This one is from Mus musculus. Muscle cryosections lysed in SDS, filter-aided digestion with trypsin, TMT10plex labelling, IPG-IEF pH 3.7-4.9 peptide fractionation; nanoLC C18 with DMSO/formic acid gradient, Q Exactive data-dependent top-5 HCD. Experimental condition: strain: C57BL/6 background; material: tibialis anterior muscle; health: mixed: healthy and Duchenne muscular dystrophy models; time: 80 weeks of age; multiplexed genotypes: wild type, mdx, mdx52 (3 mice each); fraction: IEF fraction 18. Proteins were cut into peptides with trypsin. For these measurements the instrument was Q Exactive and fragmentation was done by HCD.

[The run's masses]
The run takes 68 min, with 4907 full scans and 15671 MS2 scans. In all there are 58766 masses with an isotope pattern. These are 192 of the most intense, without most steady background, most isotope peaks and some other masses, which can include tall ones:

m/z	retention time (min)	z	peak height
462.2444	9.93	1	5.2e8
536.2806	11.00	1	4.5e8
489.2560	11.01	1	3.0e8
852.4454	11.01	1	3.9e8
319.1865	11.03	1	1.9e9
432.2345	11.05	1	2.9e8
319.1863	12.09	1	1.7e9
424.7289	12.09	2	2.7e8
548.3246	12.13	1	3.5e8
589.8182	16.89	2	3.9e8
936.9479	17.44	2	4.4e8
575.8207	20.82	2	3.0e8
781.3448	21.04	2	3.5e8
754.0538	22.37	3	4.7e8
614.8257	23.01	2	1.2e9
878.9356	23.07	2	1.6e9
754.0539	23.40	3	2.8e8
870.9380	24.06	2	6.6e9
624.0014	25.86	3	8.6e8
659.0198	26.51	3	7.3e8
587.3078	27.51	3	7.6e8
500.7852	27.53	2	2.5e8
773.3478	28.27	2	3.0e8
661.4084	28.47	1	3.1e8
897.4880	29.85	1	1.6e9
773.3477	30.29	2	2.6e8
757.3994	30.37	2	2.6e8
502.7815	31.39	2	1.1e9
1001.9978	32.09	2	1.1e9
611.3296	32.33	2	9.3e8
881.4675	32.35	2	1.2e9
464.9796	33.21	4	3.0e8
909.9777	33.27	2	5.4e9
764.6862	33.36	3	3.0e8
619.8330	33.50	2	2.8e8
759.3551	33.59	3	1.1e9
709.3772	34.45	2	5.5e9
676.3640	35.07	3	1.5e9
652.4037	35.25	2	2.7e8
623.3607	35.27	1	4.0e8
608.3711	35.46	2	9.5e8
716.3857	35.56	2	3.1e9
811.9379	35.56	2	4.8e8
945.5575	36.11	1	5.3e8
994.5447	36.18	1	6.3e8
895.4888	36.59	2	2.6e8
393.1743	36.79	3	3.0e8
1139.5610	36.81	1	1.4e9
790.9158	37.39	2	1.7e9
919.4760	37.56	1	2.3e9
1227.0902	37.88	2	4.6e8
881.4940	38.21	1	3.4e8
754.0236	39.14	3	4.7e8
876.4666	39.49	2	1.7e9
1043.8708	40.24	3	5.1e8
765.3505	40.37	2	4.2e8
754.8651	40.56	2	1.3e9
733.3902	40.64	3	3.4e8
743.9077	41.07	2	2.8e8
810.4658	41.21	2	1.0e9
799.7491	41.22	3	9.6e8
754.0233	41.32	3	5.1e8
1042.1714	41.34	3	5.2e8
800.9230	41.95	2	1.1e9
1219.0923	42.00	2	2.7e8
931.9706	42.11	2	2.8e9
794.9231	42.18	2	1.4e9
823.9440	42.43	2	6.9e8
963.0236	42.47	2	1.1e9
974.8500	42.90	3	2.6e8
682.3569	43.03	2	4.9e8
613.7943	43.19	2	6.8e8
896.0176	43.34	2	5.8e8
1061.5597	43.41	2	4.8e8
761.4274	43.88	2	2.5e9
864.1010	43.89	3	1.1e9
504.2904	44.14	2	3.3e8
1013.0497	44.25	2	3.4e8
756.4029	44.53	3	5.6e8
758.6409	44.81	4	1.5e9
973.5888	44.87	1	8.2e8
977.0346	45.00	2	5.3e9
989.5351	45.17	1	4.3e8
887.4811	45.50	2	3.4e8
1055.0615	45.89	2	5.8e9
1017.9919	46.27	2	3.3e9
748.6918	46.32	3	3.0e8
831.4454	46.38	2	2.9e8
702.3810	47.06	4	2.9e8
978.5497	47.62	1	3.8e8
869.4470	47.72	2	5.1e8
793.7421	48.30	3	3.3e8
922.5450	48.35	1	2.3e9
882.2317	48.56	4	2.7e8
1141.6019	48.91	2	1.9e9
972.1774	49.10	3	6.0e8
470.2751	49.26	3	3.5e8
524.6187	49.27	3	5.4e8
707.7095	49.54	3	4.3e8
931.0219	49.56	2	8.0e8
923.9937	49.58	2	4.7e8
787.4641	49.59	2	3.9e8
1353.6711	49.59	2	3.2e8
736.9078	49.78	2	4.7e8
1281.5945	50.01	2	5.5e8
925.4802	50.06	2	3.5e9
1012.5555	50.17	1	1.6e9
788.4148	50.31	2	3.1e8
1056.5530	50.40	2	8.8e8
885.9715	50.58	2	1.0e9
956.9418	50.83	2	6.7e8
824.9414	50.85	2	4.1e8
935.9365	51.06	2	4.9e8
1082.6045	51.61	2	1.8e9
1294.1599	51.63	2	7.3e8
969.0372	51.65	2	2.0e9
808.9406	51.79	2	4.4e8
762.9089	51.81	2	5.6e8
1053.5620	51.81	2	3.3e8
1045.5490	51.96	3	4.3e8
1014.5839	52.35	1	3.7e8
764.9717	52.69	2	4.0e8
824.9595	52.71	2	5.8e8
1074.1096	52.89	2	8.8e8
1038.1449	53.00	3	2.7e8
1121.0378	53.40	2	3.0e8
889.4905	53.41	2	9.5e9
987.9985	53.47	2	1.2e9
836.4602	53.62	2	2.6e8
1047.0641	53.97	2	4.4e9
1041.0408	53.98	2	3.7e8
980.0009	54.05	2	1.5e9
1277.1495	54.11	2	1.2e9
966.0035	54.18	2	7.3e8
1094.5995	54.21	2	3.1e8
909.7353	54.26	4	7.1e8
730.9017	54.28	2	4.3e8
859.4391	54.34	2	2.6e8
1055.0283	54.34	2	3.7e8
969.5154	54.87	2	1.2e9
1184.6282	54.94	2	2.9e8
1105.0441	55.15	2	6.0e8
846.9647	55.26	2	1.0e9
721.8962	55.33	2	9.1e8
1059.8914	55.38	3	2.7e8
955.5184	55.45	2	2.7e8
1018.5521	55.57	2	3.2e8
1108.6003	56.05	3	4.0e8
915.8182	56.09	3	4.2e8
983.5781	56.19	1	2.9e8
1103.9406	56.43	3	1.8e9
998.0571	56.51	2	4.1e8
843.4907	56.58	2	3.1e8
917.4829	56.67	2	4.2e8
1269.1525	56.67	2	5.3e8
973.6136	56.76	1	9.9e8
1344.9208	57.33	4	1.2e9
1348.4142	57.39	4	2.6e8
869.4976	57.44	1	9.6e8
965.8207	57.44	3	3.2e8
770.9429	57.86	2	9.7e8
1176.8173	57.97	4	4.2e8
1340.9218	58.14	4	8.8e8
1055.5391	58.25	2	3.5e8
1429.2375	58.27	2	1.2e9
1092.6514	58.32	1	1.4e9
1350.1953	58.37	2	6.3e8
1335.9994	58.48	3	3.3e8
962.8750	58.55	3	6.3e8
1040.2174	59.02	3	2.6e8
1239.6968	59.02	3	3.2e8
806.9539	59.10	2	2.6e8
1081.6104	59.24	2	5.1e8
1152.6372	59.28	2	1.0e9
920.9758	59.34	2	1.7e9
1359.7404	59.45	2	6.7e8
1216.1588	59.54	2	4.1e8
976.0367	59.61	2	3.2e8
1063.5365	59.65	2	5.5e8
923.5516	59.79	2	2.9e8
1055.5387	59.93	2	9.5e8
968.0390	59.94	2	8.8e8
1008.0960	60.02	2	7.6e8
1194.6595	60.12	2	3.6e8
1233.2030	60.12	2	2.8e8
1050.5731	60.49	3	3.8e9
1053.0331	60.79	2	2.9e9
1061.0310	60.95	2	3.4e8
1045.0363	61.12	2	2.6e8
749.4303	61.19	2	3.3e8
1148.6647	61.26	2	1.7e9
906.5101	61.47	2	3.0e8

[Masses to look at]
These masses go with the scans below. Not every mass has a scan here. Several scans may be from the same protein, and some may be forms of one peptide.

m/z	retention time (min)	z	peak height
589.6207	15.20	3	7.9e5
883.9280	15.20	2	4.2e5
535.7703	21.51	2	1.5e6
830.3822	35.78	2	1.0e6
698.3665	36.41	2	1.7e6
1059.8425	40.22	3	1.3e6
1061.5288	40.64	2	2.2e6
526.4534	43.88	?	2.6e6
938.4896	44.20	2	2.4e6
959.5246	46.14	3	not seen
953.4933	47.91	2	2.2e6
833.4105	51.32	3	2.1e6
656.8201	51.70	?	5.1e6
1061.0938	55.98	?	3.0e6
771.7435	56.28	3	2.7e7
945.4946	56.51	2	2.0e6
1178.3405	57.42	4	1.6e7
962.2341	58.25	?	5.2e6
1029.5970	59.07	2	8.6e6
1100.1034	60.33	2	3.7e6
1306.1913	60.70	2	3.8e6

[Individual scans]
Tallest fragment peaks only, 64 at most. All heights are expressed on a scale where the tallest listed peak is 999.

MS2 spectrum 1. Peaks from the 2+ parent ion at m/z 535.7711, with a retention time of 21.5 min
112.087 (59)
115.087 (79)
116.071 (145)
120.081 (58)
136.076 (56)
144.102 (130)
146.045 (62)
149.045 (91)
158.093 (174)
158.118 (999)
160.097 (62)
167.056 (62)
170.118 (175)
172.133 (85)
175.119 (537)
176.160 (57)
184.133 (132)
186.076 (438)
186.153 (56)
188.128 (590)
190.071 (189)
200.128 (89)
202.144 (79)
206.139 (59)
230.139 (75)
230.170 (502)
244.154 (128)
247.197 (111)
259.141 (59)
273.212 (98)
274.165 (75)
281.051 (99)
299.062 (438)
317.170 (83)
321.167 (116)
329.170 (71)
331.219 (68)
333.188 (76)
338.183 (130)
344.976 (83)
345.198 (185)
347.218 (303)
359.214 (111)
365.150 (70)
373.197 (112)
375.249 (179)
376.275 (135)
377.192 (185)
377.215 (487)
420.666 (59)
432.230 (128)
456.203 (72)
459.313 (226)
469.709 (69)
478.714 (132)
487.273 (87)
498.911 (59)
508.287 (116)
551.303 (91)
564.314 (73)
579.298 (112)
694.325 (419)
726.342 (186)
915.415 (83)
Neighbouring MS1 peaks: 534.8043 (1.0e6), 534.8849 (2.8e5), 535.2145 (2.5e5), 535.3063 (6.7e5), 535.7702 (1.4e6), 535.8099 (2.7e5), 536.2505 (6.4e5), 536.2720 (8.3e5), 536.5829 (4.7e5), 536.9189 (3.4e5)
Explained peaks: {"R-NH3 immonium": 112.087, "F immonium": 120.081, "y_1-NH3": 158.093, "y_1": 175.119, "tag ion": 230.170, "y_2-NH3": 259.141, "b_1": 345.198, "y_3": 377.215, "b_2": 432.230, "a_3": 551.303, "b_3": 579.298, "b_4": 694.325, "y_6": 726.342}
Sequence: (tmt)-DSFDTTR
Probability correct: 0.95

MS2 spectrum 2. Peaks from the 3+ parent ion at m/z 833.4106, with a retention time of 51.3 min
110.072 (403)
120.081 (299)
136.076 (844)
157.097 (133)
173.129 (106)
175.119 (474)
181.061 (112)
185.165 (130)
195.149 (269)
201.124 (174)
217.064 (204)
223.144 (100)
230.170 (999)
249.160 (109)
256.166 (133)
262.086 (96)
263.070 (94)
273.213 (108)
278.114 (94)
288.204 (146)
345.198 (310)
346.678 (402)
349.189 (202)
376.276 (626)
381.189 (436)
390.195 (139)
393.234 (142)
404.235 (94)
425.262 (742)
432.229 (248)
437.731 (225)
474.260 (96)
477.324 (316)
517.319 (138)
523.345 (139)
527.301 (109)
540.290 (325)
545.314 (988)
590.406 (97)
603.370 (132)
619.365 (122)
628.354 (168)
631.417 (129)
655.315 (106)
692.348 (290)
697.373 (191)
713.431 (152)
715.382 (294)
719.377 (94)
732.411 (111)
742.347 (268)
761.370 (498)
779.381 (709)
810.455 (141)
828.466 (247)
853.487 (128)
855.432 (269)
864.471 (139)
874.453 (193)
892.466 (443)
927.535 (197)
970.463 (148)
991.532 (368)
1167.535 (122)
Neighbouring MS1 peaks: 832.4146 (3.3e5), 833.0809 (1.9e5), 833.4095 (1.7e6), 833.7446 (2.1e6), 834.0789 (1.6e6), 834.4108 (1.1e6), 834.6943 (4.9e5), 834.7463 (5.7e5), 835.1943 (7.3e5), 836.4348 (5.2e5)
Explained peaks: {"H immonium": 110.072, "Y immonium": 136.076, "SL-CO internal": 173.129, "y_1": 175.119, "SL internal": 201.124, "tag ion": 230.170, "NM(ox) internal": 262.086, "M(ox)D internal": 263.070, "YN internal": 278.114, "y_2": 288.204, "b_1": 345.198, "a_2": 404.235, "y_3": 425.262, "b_2": 432.229, "a_3": 517.319, "b_3-H2O": 527.301, "y_4": 540.290, "b_3": 545.314, "b_4-CH4SO": 628.354, "y_5": 655.315, "b_4": 692.348, "b_5-CH4SO": 715.382, "y_6": 742.347, "b_5-H2O": 761.370, "b_5": 779.381, "b_6-CH4SO": 828.466, "y_7": 855.432, "a_6": 864.471, "b_6-H2O": 874.453, "b_6": 892.466, "b_7-CH4SO": 927.535, "y_8": 970.463, "b_7": 991.532, "y_10-CH4SO": 1167.535}
Sequence: (tmt)-DSLM(ox)SLVLYNM(ox)DLSDDHIR
Probability correct: 0.99

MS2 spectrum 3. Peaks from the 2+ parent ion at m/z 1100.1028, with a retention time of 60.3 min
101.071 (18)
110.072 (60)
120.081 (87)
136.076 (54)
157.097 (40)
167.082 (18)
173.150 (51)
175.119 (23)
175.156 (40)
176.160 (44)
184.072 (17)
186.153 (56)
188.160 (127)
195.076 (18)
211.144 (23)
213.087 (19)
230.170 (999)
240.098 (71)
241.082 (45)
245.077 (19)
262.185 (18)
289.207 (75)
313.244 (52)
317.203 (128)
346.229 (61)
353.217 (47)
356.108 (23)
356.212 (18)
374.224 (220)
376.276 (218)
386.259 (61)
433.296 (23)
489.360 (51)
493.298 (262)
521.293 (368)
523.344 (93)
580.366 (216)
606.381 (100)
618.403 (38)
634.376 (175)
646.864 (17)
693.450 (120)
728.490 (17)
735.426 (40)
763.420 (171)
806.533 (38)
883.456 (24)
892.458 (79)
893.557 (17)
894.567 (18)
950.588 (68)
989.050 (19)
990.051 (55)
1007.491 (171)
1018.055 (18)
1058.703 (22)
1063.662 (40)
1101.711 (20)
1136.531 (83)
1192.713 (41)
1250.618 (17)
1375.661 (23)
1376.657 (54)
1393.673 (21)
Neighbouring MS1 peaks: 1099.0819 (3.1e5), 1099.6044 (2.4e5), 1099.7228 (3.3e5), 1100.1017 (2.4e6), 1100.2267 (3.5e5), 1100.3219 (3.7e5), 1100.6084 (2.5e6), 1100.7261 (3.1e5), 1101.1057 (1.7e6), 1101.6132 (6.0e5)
Explained peaks: {"F immonium": 120.081, "tag ion": 230.170, "ED internal": 245.077, "a_1": 289.207, "b_1": 317.203, "a_2": 346.229, "b_2-H2O": 356.212, "b_2": 374.224, "a_3": 493.298, "b_3": 521.293, "y_3": 580.366, "a_4": 606.381, "b_4": 634.376, "y_4": 693.450, "a_5": 735.426, "b_5": 763.420, "y_5": 806.533, "b_6": 892.458, "y_7": 950.588, "b_14++": 989.050, "b_7": 1007.491, "y_8": 1063.662, "b_8": 1136.531, "y_9": 1192.713, "b_11-H2O": 1375.661, "b_11": 1393.673}
Sequence: (tmt)-SGFIEEDELGSILK(tmt)GF
Probability correct: 0.99

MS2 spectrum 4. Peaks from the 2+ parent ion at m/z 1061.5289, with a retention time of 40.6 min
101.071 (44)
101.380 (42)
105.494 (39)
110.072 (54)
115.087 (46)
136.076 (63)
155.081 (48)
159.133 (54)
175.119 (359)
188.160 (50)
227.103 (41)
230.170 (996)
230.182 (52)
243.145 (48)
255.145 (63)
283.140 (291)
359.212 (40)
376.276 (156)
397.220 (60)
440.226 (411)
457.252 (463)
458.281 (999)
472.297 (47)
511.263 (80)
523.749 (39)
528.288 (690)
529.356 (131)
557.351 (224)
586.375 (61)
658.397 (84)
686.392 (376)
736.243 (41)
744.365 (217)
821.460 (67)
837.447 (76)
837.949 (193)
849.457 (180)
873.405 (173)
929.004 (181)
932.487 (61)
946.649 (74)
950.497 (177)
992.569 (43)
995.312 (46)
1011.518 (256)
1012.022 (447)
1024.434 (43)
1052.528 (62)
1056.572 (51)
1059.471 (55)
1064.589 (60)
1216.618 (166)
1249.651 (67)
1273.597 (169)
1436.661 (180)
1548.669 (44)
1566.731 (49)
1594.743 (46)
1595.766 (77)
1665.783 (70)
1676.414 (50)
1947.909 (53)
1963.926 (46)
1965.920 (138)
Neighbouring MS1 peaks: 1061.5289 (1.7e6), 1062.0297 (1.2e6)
Explained peaks: {"Q immonium": 101.071, "Y immonium": 136.076, "PG internal": 155.081, "y_1": 175.119, "tag ion": 230.170, "PGQ internal": 283.140, "y_4-NH3": 440.226, "y_4": 457.252, "b_1": 458.281, "y_5-NH3": 511.263, "y_5": 528.288, "a_2": 529.356, "b_2": 557.351, "a_3": 658.397, "b_3": 686.392, "y_7": 744.365, "a_4": 821.460, "b_4": 849.457, "y_8": 873.405, "b_5-H2O": 932.487, "b_5": 950.497, "precursor-H2O++": 1052.528, "y_10": 1059.471, "b_8": 1249.651, "y_12": 1273.597, "y_13": 1436.661, "y_14-NH3": 1548.669}
Sequence: (tmt)-K(succ)VEYTLGEESEAPGQR
Probability correct: 0.90

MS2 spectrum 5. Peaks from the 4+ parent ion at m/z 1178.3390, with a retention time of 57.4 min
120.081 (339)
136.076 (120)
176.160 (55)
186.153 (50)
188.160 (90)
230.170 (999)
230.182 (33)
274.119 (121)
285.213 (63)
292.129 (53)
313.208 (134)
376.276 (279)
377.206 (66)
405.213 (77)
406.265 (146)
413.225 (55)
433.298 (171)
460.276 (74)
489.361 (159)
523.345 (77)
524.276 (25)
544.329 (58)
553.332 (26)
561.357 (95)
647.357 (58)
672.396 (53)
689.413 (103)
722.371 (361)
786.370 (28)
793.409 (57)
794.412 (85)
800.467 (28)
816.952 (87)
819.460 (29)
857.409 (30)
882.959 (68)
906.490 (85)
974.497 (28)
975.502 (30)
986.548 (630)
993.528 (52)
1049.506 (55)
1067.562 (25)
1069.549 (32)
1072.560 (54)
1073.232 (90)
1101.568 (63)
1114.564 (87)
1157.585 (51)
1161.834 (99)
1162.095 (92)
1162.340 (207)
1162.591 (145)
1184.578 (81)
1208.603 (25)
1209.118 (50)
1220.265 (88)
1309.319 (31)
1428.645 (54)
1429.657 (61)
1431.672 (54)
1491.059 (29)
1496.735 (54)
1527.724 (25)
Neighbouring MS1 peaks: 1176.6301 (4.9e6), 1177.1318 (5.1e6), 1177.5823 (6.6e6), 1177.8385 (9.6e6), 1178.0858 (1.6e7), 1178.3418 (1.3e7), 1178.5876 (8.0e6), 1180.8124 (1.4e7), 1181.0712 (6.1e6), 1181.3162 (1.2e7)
Explained peaks: {"F immonium": 120.081, "Y immonium": 136.076, "tag ion": 230.170, "y_1": 376.276, "b_1": 377.206, "y_2": 433.298, "b_2-CH4SO": 460.276, "b_2": 524.276, "y_3-NH3": 544.329, "y_3": 561.357, "SSK(tmt)D internal": 647.357, "y_4-NH3": 672.396, "y_4": 689.413, "b_4-CH4SO": 722.371, "b_4": 786.370, "b_5-CH4SO": 793.409, "b_5-CH4SO isotope": 794.412, "y_11++": 816.952, "b_5": 857.409, "b_6-CH4SO": 906.490, "y_7": 986.548, "y_22+++": 1072.560, "y_8": 1101.568, "b_8-CH4SO": 1184.578, "y_17++": 1208.603, "b_10-CH4SO": 1428.645, "b_10-CH4SO isotope": 1429.657, "b_11-CH4SO": 1527.724}
Sequence: (tmt)-M(ox)FFDALYDEDVVK(tmt)EDAFYSWESSK(tmt)DPAEQQGK(tmt) picked at isotope +3
Probability correct: 0.90

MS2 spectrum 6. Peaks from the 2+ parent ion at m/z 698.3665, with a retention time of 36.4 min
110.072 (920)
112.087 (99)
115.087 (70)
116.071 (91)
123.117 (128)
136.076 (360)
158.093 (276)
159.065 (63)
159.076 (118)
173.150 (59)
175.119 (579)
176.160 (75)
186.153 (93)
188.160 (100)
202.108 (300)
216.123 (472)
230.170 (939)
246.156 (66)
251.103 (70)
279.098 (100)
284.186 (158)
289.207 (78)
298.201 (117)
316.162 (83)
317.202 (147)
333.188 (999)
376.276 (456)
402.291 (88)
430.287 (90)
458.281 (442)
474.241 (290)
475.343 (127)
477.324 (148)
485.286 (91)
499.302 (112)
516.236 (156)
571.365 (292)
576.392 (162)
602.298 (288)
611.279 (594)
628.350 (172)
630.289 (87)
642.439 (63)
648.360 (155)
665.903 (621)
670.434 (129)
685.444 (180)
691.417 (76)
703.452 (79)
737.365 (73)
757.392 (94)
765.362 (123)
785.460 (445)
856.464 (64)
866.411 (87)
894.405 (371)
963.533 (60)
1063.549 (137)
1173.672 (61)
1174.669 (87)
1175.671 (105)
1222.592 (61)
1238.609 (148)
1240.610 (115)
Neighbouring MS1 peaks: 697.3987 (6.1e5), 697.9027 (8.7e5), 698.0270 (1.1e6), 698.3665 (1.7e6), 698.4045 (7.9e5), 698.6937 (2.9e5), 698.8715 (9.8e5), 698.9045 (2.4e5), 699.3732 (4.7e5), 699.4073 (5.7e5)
Explained peaks: {"R-NH3 immonium": 112.087, "Y immonium": 136.076, "y_1-NH3": 158.093, "y_1": 175.119, "tag ion": 230.170, "y_2": 246.156, "y_3-NH3": 316.162, "y_3": 333.188, "a_1": 430.287, "b_1": 458.281, "b_2": 571.365, "y_5": 611.279, "a_3": 642.439, "b_3": 670.434, "b_4": 785.460, "b_6": 1063.549}
Sequence: (tmt)-K(succ)LVDYDSAR
Probability correct: 0.90

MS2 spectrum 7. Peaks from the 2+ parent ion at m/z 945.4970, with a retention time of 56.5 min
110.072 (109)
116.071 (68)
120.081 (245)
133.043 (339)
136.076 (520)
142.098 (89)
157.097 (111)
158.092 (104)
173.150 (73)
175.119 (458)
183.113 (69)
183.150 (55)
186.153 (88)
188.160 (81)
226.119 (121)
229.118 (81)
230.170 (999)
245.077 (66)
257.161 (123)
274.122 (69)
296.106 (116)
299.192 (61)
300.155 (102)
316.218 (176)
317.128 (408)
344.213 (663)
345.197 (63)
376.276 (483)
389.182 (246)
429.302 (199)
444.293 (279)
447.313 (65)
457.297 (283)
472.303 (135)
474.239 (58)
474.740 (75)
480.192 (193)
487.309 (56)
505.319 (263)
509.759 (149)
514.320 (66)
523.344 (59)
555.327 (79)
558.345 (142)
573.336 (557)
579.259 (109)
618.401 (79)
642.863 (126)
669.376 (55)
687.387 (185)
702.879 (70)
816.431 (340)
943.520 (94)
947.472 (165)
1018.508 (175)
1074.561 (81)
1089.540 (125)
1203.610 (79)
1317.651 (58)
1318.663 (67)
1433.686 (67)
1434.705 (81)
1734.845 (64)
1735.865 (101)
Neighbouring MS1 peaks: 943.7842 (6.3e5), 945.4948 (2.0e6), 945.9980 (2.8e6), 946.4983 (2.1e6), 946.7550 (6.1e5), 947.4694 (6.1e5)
Explained peaks: {"y_1-NH3": 158.092, "y_1": 175.119, "LD internal": 229.118, "tag ion": 230.170, "DE internal": 245.077, "y_2-NH3": 257.161, "MAA internal": 274.122, "ALD internal": 300.155, "a_1": 316.218, "b_1": 344.213, "a_2": 429.302, "y_4": 444.293, "b_2": 457.297, "y_5-H2O": 555.327, "b_3": 558.345, "y_5": 573.336, "b_4-H2O": 669.376, "b_4": 687.387, "b_5": 816.431, "y_9": 943.520, "b_6": 947.472, "b_7": 1018.508, "y_10": 1074.561, "b_8": 1089.540, "y_11": 1203.610, "b_10": 1317.651, "b_10 isotope": 1318.663, "y_13": 1433.686}
Sequence: (tmt)-NLTEEMAALDEAVVR
Probability correct: 0.99

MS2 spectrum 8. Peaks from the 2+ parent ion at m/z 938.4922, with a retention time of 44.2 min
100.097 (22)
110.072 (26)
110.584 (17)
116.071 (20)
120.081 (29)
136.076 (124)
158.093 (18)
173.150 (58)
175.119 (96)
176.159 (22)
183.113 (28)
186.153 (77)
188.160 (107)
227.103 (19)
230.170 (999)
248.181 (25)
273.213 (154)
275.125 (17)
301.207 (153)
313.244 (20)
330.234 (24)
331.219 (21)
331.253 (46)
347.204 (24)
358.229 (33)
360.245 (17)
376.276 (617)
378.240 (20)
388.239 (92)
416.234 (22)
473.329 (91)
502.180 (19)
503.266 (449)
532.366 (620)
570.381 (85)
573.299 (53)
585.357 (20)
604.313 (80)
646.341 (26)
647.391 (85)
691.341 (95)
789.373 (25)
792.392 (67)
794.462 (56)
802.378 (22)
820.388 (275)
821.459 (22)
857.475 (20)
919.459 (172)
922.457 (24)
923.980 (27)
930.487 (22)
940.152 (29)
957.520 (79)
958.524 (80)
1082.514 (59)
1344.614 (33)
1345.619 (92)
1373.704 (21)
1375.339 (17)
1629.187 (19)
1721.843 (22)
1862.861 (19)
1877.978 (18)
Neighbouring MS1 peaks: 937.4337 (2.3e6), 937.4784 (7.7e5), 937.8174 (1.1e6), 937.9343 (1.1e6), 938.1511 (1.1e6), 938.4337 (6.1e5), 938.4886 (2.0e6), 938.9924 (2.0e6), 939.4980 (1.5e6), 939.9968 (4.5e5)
Explained peaks: {"F immonium": 120.081, "Y immonium": 136.076, "tag ion": 230.170, "a_1": 273.213, "b_1": 301.207, "a_2": 360.245, "y_1": 376.276, "b_2": 388.239, "b_3": 503.266, "y_3": 532.366, "b_4": 604.313, "y_4": 647.391, "b_5": 691.341, "a_6": 792.392, "y_5": 794.462, "b_6-H2O": 802.378, "b_6": 820.388, "b_7": 919.459, "y_6": 957.520, "y_6 isotope": 958.524, "b_8": 1082.514, "b_10": 1344.614, "y_10": 1373.704}
Sequence: (tmt)-ASN(deam)TSEVYFDGVK(tmt)
Probability correct: 0.99

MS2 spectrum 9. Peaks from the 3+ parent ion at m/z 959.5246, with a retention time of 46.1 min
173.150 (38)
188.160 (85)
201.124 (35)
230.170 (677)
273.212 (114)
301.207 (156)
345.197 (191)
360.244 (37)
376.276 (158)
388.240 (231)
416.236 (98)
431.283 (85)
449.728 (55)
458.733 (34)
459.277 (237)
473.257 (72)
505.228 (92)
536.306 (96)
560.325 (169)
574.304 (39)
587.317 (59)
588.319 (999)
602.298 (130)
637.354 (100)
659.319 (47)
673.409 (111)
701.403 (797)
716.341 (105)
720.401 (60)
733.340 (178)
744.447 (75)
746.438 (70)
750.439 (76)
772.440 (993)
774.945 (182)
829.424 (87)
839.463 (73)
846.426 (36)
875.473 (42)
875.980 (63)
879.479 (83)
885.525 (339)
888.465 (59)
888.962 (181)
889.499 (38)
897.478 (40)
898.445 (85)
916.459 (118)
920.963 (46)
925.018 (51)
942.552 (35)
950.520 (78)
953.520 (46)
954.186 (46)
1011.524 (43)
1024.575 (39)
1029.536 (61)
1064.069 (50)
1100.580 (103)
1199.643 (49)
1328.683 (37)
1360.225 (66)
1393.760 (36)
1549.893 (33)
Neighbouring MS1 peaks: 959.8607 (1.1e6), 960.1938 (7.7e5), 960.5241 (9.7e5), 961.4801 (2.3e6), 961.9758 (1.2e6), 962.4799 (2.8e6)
Explained peaks: {"tag ion": 230.170, "b_1": 345.197, "y_1": 376.276, "a_2": 388.240, "b_2": 416.236, "b_3": 473.257, "y_2": 536.306, "a_4": 574.304, "b_4": 602.298, "y_3": 637.354, "b_5": 659.319, "b_6": 716.341, "y_9++": 746.438, "y_4": 750.439, "y_10++": 774.945, "b_7": 829.424, "y_11++": 839.463, "y_5": 879.479, "a_8": 888.465, "b_8-H2O": 898.445, "b_8": 916.459, "y_6": 950.520, "precursor-H2O+++": 953.520, "b_9-H2O": 1011.524, "y_15++": 1024.575, "b_9": 1029.536, "b_18++": 1064.069, "b_10": 1100.580, "b_11": 1199.643, "b_12": 1328.683}
Sequence: (tmt)-DAGEGGLSLAVEGPSK(tmt)AEITC(cam)K(tmt)
Probability correct: 0.99

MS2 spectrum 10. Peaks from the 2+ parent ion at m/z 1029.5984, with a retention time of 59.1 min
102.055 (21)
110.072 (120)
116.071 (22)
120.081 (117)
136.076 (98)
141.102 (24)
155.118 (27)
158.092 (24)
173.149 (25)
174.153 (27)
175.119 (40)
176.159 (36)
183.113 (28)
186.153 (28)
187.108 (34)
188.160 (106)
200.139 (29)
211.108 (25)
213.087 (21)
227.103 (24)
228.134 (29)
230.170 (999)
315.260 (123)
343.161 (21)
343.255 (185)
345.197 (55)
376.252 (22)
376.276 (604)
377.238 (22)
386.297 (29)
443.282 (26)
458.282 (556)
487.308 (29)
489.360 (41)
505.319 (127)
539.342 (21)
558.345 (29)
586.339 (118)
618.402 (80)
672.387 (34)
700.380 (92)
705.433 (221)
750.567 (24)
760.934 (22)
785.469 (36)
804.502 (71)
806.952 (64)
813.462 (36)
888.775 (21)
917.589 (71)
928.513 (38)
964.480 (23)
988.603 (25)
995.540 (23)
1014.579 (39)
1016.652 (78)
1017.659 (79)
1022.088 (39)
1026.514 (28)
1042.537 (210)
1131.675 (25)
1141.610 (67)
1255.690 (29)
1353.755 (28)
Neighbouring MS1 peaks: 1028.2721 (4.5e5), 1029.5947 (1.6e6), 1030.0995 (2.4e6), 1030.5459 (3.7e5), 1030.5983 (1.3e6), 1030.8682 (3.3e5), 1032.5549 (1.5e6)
Explained peaks: {"E immonium": 102.055, "VS internal": 187.108, "NL-CO internal": 200.139, "NL internal": 228.134, "tag ion": 230.170, "a_1": 315.260, "LND internal": 343.161, "b_1": 343.255, "y_1": 376.276, "b_2": 458.282, "y_2-H2O": 487.308, "y_2": 505.319, "a_3": 558.345, "b_3": 586.339, "y_3": 618.402, "a_4": 672.387, "b_4": 700.380, "y_4": 705.433, "a_5": 785.469, "y_5": 804.502, "b_5": 813.462, "y_6": 917.589, "y_7": 1016.652, "y_7 isotope": 1017.659, "b_7": 1042.537, "y_8": 1131.675, "b_8": 1141.610, "b_10": 1353.755}
Sequence: (tmt)-LN(deam)QNLNDVLVSLEK(tmt)
Probability correct: 0.99

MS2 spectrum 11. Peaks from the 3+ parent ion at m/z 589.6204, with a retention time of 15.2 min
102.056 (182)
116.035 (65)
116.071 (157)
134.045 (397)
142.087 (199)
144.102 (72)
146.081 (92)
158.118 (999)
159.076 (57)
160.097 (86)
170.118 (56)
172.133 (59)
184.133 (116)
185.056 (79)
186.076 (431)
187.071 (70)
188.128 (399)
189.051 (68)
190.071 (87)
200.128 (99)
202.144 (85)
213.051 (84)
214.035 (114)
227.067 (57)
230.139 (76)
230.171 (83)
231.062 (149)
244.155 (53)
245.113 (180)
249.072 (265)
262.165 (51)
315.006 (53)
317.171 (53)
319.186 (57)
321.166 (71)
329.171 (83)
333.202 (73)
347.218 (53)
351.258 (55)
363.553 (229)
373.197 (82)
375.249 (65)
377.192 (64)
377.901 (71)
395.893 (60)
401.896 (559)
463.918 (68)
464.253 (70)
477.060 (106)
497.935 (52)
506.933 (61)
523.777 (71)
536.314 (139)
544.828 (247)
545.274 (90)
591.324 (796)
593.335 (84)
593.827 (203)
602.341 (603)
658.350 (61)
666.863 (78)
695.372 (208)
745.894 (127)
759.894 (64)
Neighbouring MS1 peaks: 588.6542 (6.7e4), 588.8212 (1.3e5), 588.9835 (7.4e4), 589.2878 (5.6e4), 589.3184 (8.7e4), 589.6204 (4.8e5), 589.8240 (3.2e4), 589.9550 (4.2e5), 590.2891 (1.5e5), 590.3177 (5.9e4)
Explained peaks: {"E immonium": 102.056, "y_1-H2O": 116.035, "y_1": 134.045, "tag ion": 230.171, "y_2-H2O": 231.062, "y_2": 249.072, "b_5-NH3++": 536.314, "b_5++": 544.828, "b_6-H2O++": 593.335, "b_6-NH3++": 593.827, "b_6++": 602.341, "b_7-NH3++": 658.350, "b_7++": 666.863, "b_8++": 695.372, "b_9++": 759.894}
Sequence: (tmt)-K(tmt)RETDDEGEDD
Probability correct: 0.99

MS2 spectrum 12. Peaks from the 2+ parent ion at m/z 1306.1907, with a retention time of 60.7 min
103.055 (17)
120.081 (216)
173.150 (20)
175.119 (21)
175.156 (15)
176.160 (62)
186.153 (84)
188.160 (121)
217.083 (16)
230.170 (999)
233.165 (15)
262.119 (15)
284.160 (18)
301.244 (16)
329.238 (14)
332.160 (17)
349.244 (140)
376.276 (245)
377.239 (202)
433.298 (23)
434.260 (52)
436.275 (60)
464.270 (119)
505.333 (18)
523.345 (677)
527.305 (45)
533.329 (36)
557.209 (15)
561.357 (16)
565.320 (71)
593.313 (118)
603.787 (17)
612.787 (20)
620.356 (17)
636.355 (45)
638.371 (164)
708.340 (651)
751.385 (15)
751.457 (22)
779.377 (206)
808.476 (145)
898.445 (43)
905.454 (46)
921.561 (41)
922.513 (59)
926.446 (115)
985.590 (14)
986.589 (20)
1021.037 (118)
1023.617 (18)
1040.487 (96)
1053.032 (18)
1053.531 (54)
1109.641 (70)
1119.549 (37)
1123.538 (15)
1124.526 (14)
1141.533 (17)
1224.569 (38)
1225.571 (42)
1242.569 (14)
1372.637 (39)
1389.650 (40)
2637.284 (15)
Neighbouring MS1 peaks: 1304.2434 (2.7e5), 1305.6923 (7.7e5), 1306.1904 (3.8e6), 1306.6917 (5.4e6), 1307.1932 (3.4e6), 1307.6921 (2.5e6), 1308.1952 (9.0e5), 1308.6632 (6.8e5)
Explained peaks: {"F immonium": 120.081, "SE internal": 217.083, "tag ion": 230.170, "FN internal": 262.119, "a_1": 349.244, "y_1": 376.276, "b_1": 377.239, "a_2": 436.275, "b_2": 464.270, "y_2-H2O": 505.333, "y_2": 523.345, "a_3": 565.320, "b_3": 593.313, "y_3-H2O": 620.356, "y_3": 638.371, "b_4": 708.340, "a_5": 751.385, "y_4": 751.457, "b_5": 779.377, "y_5": 808.476, "a_6": 898.445, "y_6": 921.561, "b_6": 926.446, "b_7": 1040.487, "y_8": 1109.641, "b_8": 1141.533, "b_9-H2O": 1224.569, "b_9-H2O isotope": 1225.571, "b_10-NH3": 1372.637, "b_10": 1389.650}
Sequence: (tmt)-FSEDAFNTTFISTIGIDFK(tmt)
Probability correct: 0.99

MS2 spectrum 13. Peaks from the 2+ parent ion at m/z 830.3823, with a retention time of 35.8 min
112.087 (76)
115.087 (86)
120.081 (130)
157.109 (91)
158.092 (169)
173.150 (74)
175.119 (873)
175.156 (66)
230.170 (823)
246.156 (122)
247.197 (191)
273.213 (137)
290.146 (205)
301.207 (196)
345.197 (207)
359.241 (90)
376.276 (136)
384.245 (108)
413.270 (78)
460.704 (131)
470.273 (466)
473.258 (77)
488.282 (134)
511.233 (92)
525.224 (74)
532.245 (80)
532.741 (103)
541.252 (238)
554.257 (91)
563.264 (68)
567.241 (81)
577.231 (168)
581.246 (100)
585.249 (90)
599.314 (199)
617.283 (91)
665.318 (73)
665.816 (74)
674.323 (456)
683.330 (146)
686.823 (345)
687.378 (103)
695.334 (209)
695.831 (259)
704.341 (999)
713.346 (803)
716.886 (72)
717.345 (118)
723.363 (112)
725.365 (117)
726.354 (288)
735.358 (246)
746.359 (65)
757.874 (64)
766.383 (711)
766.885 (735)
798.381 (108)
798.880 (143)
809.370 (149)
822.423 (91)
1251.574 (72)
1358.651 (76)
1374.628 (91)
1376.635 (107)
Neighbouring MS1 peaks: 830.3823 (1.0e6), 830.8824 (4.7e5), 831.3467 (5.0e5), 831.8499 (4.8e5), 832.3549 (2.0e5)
Explained peaks: {"R-NH3 immonium": 112.087, "F immonium": 120.081, "y_1-H2O": 157.109, "y_1-NH3": 158.092, "y_1": 175.119, "tag ion": 230.170, "a_1": 273.213, "y_2": 290.146, "b_1": 301.207, "b_2-CH4SO": 384.245, "precursor-CH4SO++": 798.381, "precursor-CH4SO++ isotope": 798.880}
Sequence: (tmt)-AM(ox)M(ox)EEIAGFEDR
Probability correct: 0.90

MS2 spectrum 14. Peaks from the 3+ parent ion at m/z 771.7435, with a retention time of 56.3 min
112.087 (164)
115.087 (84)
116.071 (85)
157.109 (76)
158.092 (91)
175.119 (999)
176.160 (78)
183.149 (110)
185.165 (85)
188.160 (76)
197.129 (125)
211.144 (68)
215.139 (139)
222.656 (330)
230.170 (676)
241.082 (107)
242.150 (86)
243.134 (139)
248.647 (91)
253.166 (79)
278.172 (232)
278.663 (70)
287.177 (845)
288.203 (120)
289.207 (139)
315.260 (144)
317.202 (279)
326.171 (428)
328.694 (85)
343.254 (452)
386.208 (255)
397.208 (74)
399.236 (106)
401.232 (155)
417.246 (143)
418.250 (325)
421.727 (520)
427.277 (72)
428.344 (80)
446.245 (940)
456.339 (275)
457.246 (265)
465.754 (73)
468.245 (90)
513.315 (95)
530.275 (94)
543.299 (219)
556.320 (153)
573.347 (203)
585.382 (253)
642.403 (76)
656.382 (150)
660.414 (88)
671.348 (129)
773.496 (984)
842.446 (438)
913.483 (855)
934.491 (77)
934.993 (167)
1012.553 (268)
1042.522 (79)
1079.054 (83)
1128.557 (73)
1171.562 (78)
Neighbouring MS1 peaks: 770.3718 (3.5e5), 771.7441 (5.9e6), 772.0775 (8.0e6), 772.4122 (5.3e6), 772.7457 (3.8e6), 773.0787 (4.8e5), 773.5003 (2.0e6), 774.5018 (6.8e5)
Explained peaks: {"R-NH3 immonium": 112.087, "y_1-H2O": 157.109, "y_1-NH3": 158.092, "y_1": 175.119, "PL-CO internal": 183.149, "PL internal": 211.144, "IE-CO internal": 215.139, "y_3++": 222.656, "tag ion": 230.170, "AAV internal": 242.150, "IE internal": 243.134, "y_4-H2O++": 278.172, "y_4-NH3++": 278.663, "y_4++": 287.177, "a_1": 289.207, "b_1": 317.202, "PLD internal": 326.171, "PLDA internal": 397.208, "ELR internal": 399.236, "y_6++": 401.232, "a_2": 418.250, "y_3-NH3": 427.277, "b_2": 446.245, "y_7-NH3++": 457.246, "y_7++": 465.754, "PLDAA internal": 468.245, "y_8++": 530.275, "b_3": 543.299, "y_4-NH3": 556.320, "y_4": 573.347, "b_4": 656.382, "y_5-NH3": 671.348, "b_6": 842.446, "b_7": 913.483, "y_16++": 934.491, "y_16++ isotope": 934.993, "b_8": 1012.553, "y_8-NH3": 1042.522, "y_9-NH3": 1171.562}
Sequence: (tmt)-SEPLDAAVIEEELDELRR
Probability correct: 0.99

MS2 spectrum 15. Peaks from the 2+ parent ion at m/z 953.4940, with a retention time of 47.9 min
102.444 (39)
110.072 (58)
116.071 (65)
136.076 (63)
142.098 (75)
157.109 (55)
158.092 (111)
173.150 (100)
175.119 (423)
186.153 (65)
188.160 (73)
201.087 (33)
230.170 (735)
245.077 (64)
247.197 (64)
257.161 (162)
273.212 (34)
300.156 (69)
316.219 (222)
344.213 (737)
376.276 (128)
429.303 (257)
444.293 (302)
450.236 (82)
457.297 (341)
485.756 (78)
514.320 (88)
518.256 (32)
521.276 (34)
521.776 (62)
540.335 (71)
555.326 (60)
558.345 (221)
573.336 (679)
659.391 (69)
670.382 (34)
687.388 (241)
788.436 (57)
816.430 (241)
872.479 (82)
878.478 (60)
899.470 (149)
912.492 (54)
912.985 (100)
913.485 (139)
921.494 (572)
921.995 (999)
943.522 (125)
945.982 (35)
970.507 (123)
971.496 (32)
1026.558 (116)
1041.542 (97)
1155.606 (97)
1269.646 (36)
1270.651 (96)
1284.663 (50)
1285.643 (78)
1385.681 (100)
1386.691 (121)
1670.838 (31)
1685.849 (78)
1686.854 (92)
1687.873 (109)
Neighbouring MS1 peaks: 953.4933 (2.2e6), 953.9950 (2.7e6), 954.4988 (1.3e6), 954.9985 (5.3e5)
Against scan 7, the neutral mass is about 15.99 Da heavier. Recurring here: scan 7's b_2, b_3, b_4, b_5, y_1, y_4, y_5 and y_9.
Explained peaks: {"y_1-H2O": 157.109, "y_1-NH3": 158.092, "y_1": 175.119, "EA internal": 201.087, "tag ion": 230.170, "DE internal": 245.077, "y_2-NH3": 257.161, "ALD internal": 300.156, "a_1": 316.219, "b_1": 344.213, "a_2": 429.303, "y_4": 444.293, "b_2": 457.297, "b_3-H2O": 540.335, "y_5-H2O": 555.326, "b_3": 558.345, "y_5": 573.336, "a_4": 659.391, "b_4": 687.388, "a_5": 788.436, "b_5": 816.430, "y_8": 872.479, "b_6-CH4SO": 899.470, "precursor-CH4SO++": 921.494, "precursor-CH4SO++ isotope": 921.995, "y_9": 943.522, "b_7-CH4SO": 970.507, "y_10-CH4SO": 1026.558, "b_8-CH4SO": 1041.542, "y_11-CH4SO": 1155.606, "b_10-CH4SO": 1269.646}
Sequence: (tmt)-NLTEEM(ox)AALDEAVVR
Probability correct: 0.99

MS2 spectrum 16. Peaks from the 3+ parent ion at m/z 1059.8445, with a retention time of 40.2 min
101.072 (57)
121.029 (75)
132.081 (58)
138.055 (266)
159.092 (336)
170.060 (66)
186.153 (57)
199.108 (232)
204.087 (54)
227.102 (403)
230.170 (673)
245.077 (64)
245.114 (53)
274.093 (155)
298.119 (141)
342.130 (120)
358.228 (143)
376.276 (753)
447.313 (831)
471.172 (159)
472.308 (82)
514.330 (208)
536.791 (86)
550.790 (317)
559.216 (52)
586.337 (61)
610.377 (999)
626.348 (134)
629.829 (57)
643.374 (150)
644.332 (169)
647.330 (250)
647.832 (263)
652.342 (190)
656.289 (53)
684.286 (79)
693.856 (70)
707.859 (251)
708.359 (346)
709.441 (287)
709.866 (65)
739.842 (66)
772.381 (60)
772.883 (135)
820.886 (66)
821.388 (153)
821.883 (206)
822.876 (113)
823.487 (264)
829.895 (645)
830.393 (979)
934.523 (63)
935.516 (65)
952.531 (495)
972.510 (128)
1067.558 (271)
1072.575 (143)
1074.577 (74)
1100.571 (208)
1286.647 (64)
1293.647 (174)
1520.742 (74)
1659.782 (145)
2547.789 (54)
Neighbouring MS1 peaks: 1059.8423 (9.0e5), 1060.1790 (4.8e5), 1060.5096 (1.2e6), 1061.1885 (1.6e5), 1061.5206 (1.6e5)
Explained peaks: {"Q immonium": 101.072, "W immonium": 159.092, "PT internal": 199.108, "EP internal": 227.102, "tag ion": 230.170, "ED internal": 245.077, "EDP internal": 342.130, "b_1": 358.228, "y_1": 376.276, "y_2": 447.313, "EDPE internal": 471.172, "b_2": 514.330, "b_7++": 550.790, "WQED internal": 559.216, "y_3": 610.377, "b_3-NH3": 626.348, "b_3": 643.374, "y_9++": 647.330, "y_9++ isotope": 647.832, "PEDENV internal": 684.286, "b_9++": 707.859, "b_9++ isotope": 708.359, "y_4": 709.441, "b_10++": 772.381, "b_11-H2O++": 820.886, "b_11-NH3++": 821.388, "b_11-NH3++ isotope": 821.883, "y_5": 823.487, "b_11++": 829.895, "b_11++ isotope": 830.393, "y_6-H2O": 934.523, "y_6": 952.531, "b_6": 972.510, "y_7": 1067.558, "a_7": 1072.575, "b_7": 1100.571, "b_8": 1286.647, "y_9": 1293.647}
Sequence: (tmt)-QREPTMQWQEDPEPEDENVYAK(tmt)
Probability correct: 0.99

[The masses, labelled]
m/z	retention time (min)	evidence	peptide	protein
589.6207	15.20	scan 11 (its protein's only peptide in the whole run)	(tmt)-K(tmt)RETDDEGEDD	Anp32b (rests on one peptide)
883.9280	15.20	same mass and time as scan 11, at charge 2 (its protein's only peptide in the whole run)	(tmt)-K(tmt)RETDDEGEDD	Anp32b (rests on one peptide)
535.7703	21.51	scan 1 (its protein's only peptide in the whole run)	(tmt)-DSFDTTR	Sgca (rests on one peptide)
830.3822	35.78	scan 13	(tmt)-AM(ox)M(ox)EEIAGFEDR	Syne1
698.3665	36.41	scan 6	(tmt)-K(succ)LVDYDSAR	Bin1 (or a close relative)
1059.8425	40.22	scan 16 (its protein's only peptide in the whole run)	(tmt)-QREPTMQWQEDPEPEDENVYAK(tmt)	Ndufb11 (rests on one peptide)
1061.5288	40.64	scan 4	(tmt)-K(succ)VEYTLGEESEAPGQR	Eif4g1
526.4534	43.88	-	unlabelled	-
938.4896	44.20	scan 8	(tmt)-ASN(deam)TSEVYFDGVK(tmt)	Acadvl
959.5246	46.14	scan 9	(tmt)-DAGEGGLSLAVEGPSK(tmt)AEITC(cam)K(tmt)	Flnc
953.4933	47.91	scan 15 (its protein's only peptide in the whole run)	(tmt)-NLTEEM(ox)AALDEAVVR	Myh7b (rests on one peptide)
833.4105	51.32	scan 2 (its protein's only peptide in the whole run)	(tmt)-DSLM(ox)SLVLYNM(ox)DLSDDHIR	Zer1 (rests on one peptide)
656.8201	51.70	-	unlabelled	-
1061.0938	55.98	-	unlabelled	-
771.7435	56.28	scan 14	(tmt)-SEPLDAAVIEEELDELRR	Syne1
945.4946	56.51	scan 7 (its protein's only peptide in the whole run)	(tmt)-NLTEEMAALDEAVVR	Myh7b (rests on one peptide)
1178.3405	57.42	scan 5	(tmt)-M(ox)FFDALYDEDVVK(tmt)EDAFYSWESSK(tmt)DPAEQQGK(tmt) picked at isotope +3	Eif4g1
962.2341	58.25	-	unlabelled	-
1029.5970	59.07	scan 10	(tmt)-LN(deam)QNLNDVLVSLEK(tmt)	Bin1
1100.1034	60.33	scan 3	(tmt)-SGFIEEDELGSILK(tmt)GF	Pvalb
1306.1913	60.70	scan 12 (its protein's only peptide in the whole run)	(tmt)-FSEDAFNTTFISTIGIDFK(tmt)	Rab8b (rests on one peptide)

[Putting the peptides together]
- Scans 4 and 5: 2 peptides of Eukaryotic translation initiation factor 4 gamma 1 (Eif4g1, Q6NZJ6). These scans cover residues 1421-1436 and 1544-1575 of its 1600 residues.
- Scans 6 and 10: 2 peptides of Myc box-dependent-interacting protein 1 (Bin1, O08539). These scans cover residues 146-154 and 259-272 of its 588 residues. 1 of the peptides could also come from a close relative.
- Scans 13 and 14: 2 peptides of Nesprin-1 (Syne1, Q6ZWR6). These scans cover residues 3966-3977 and 8180-8197 of its 8799 residues.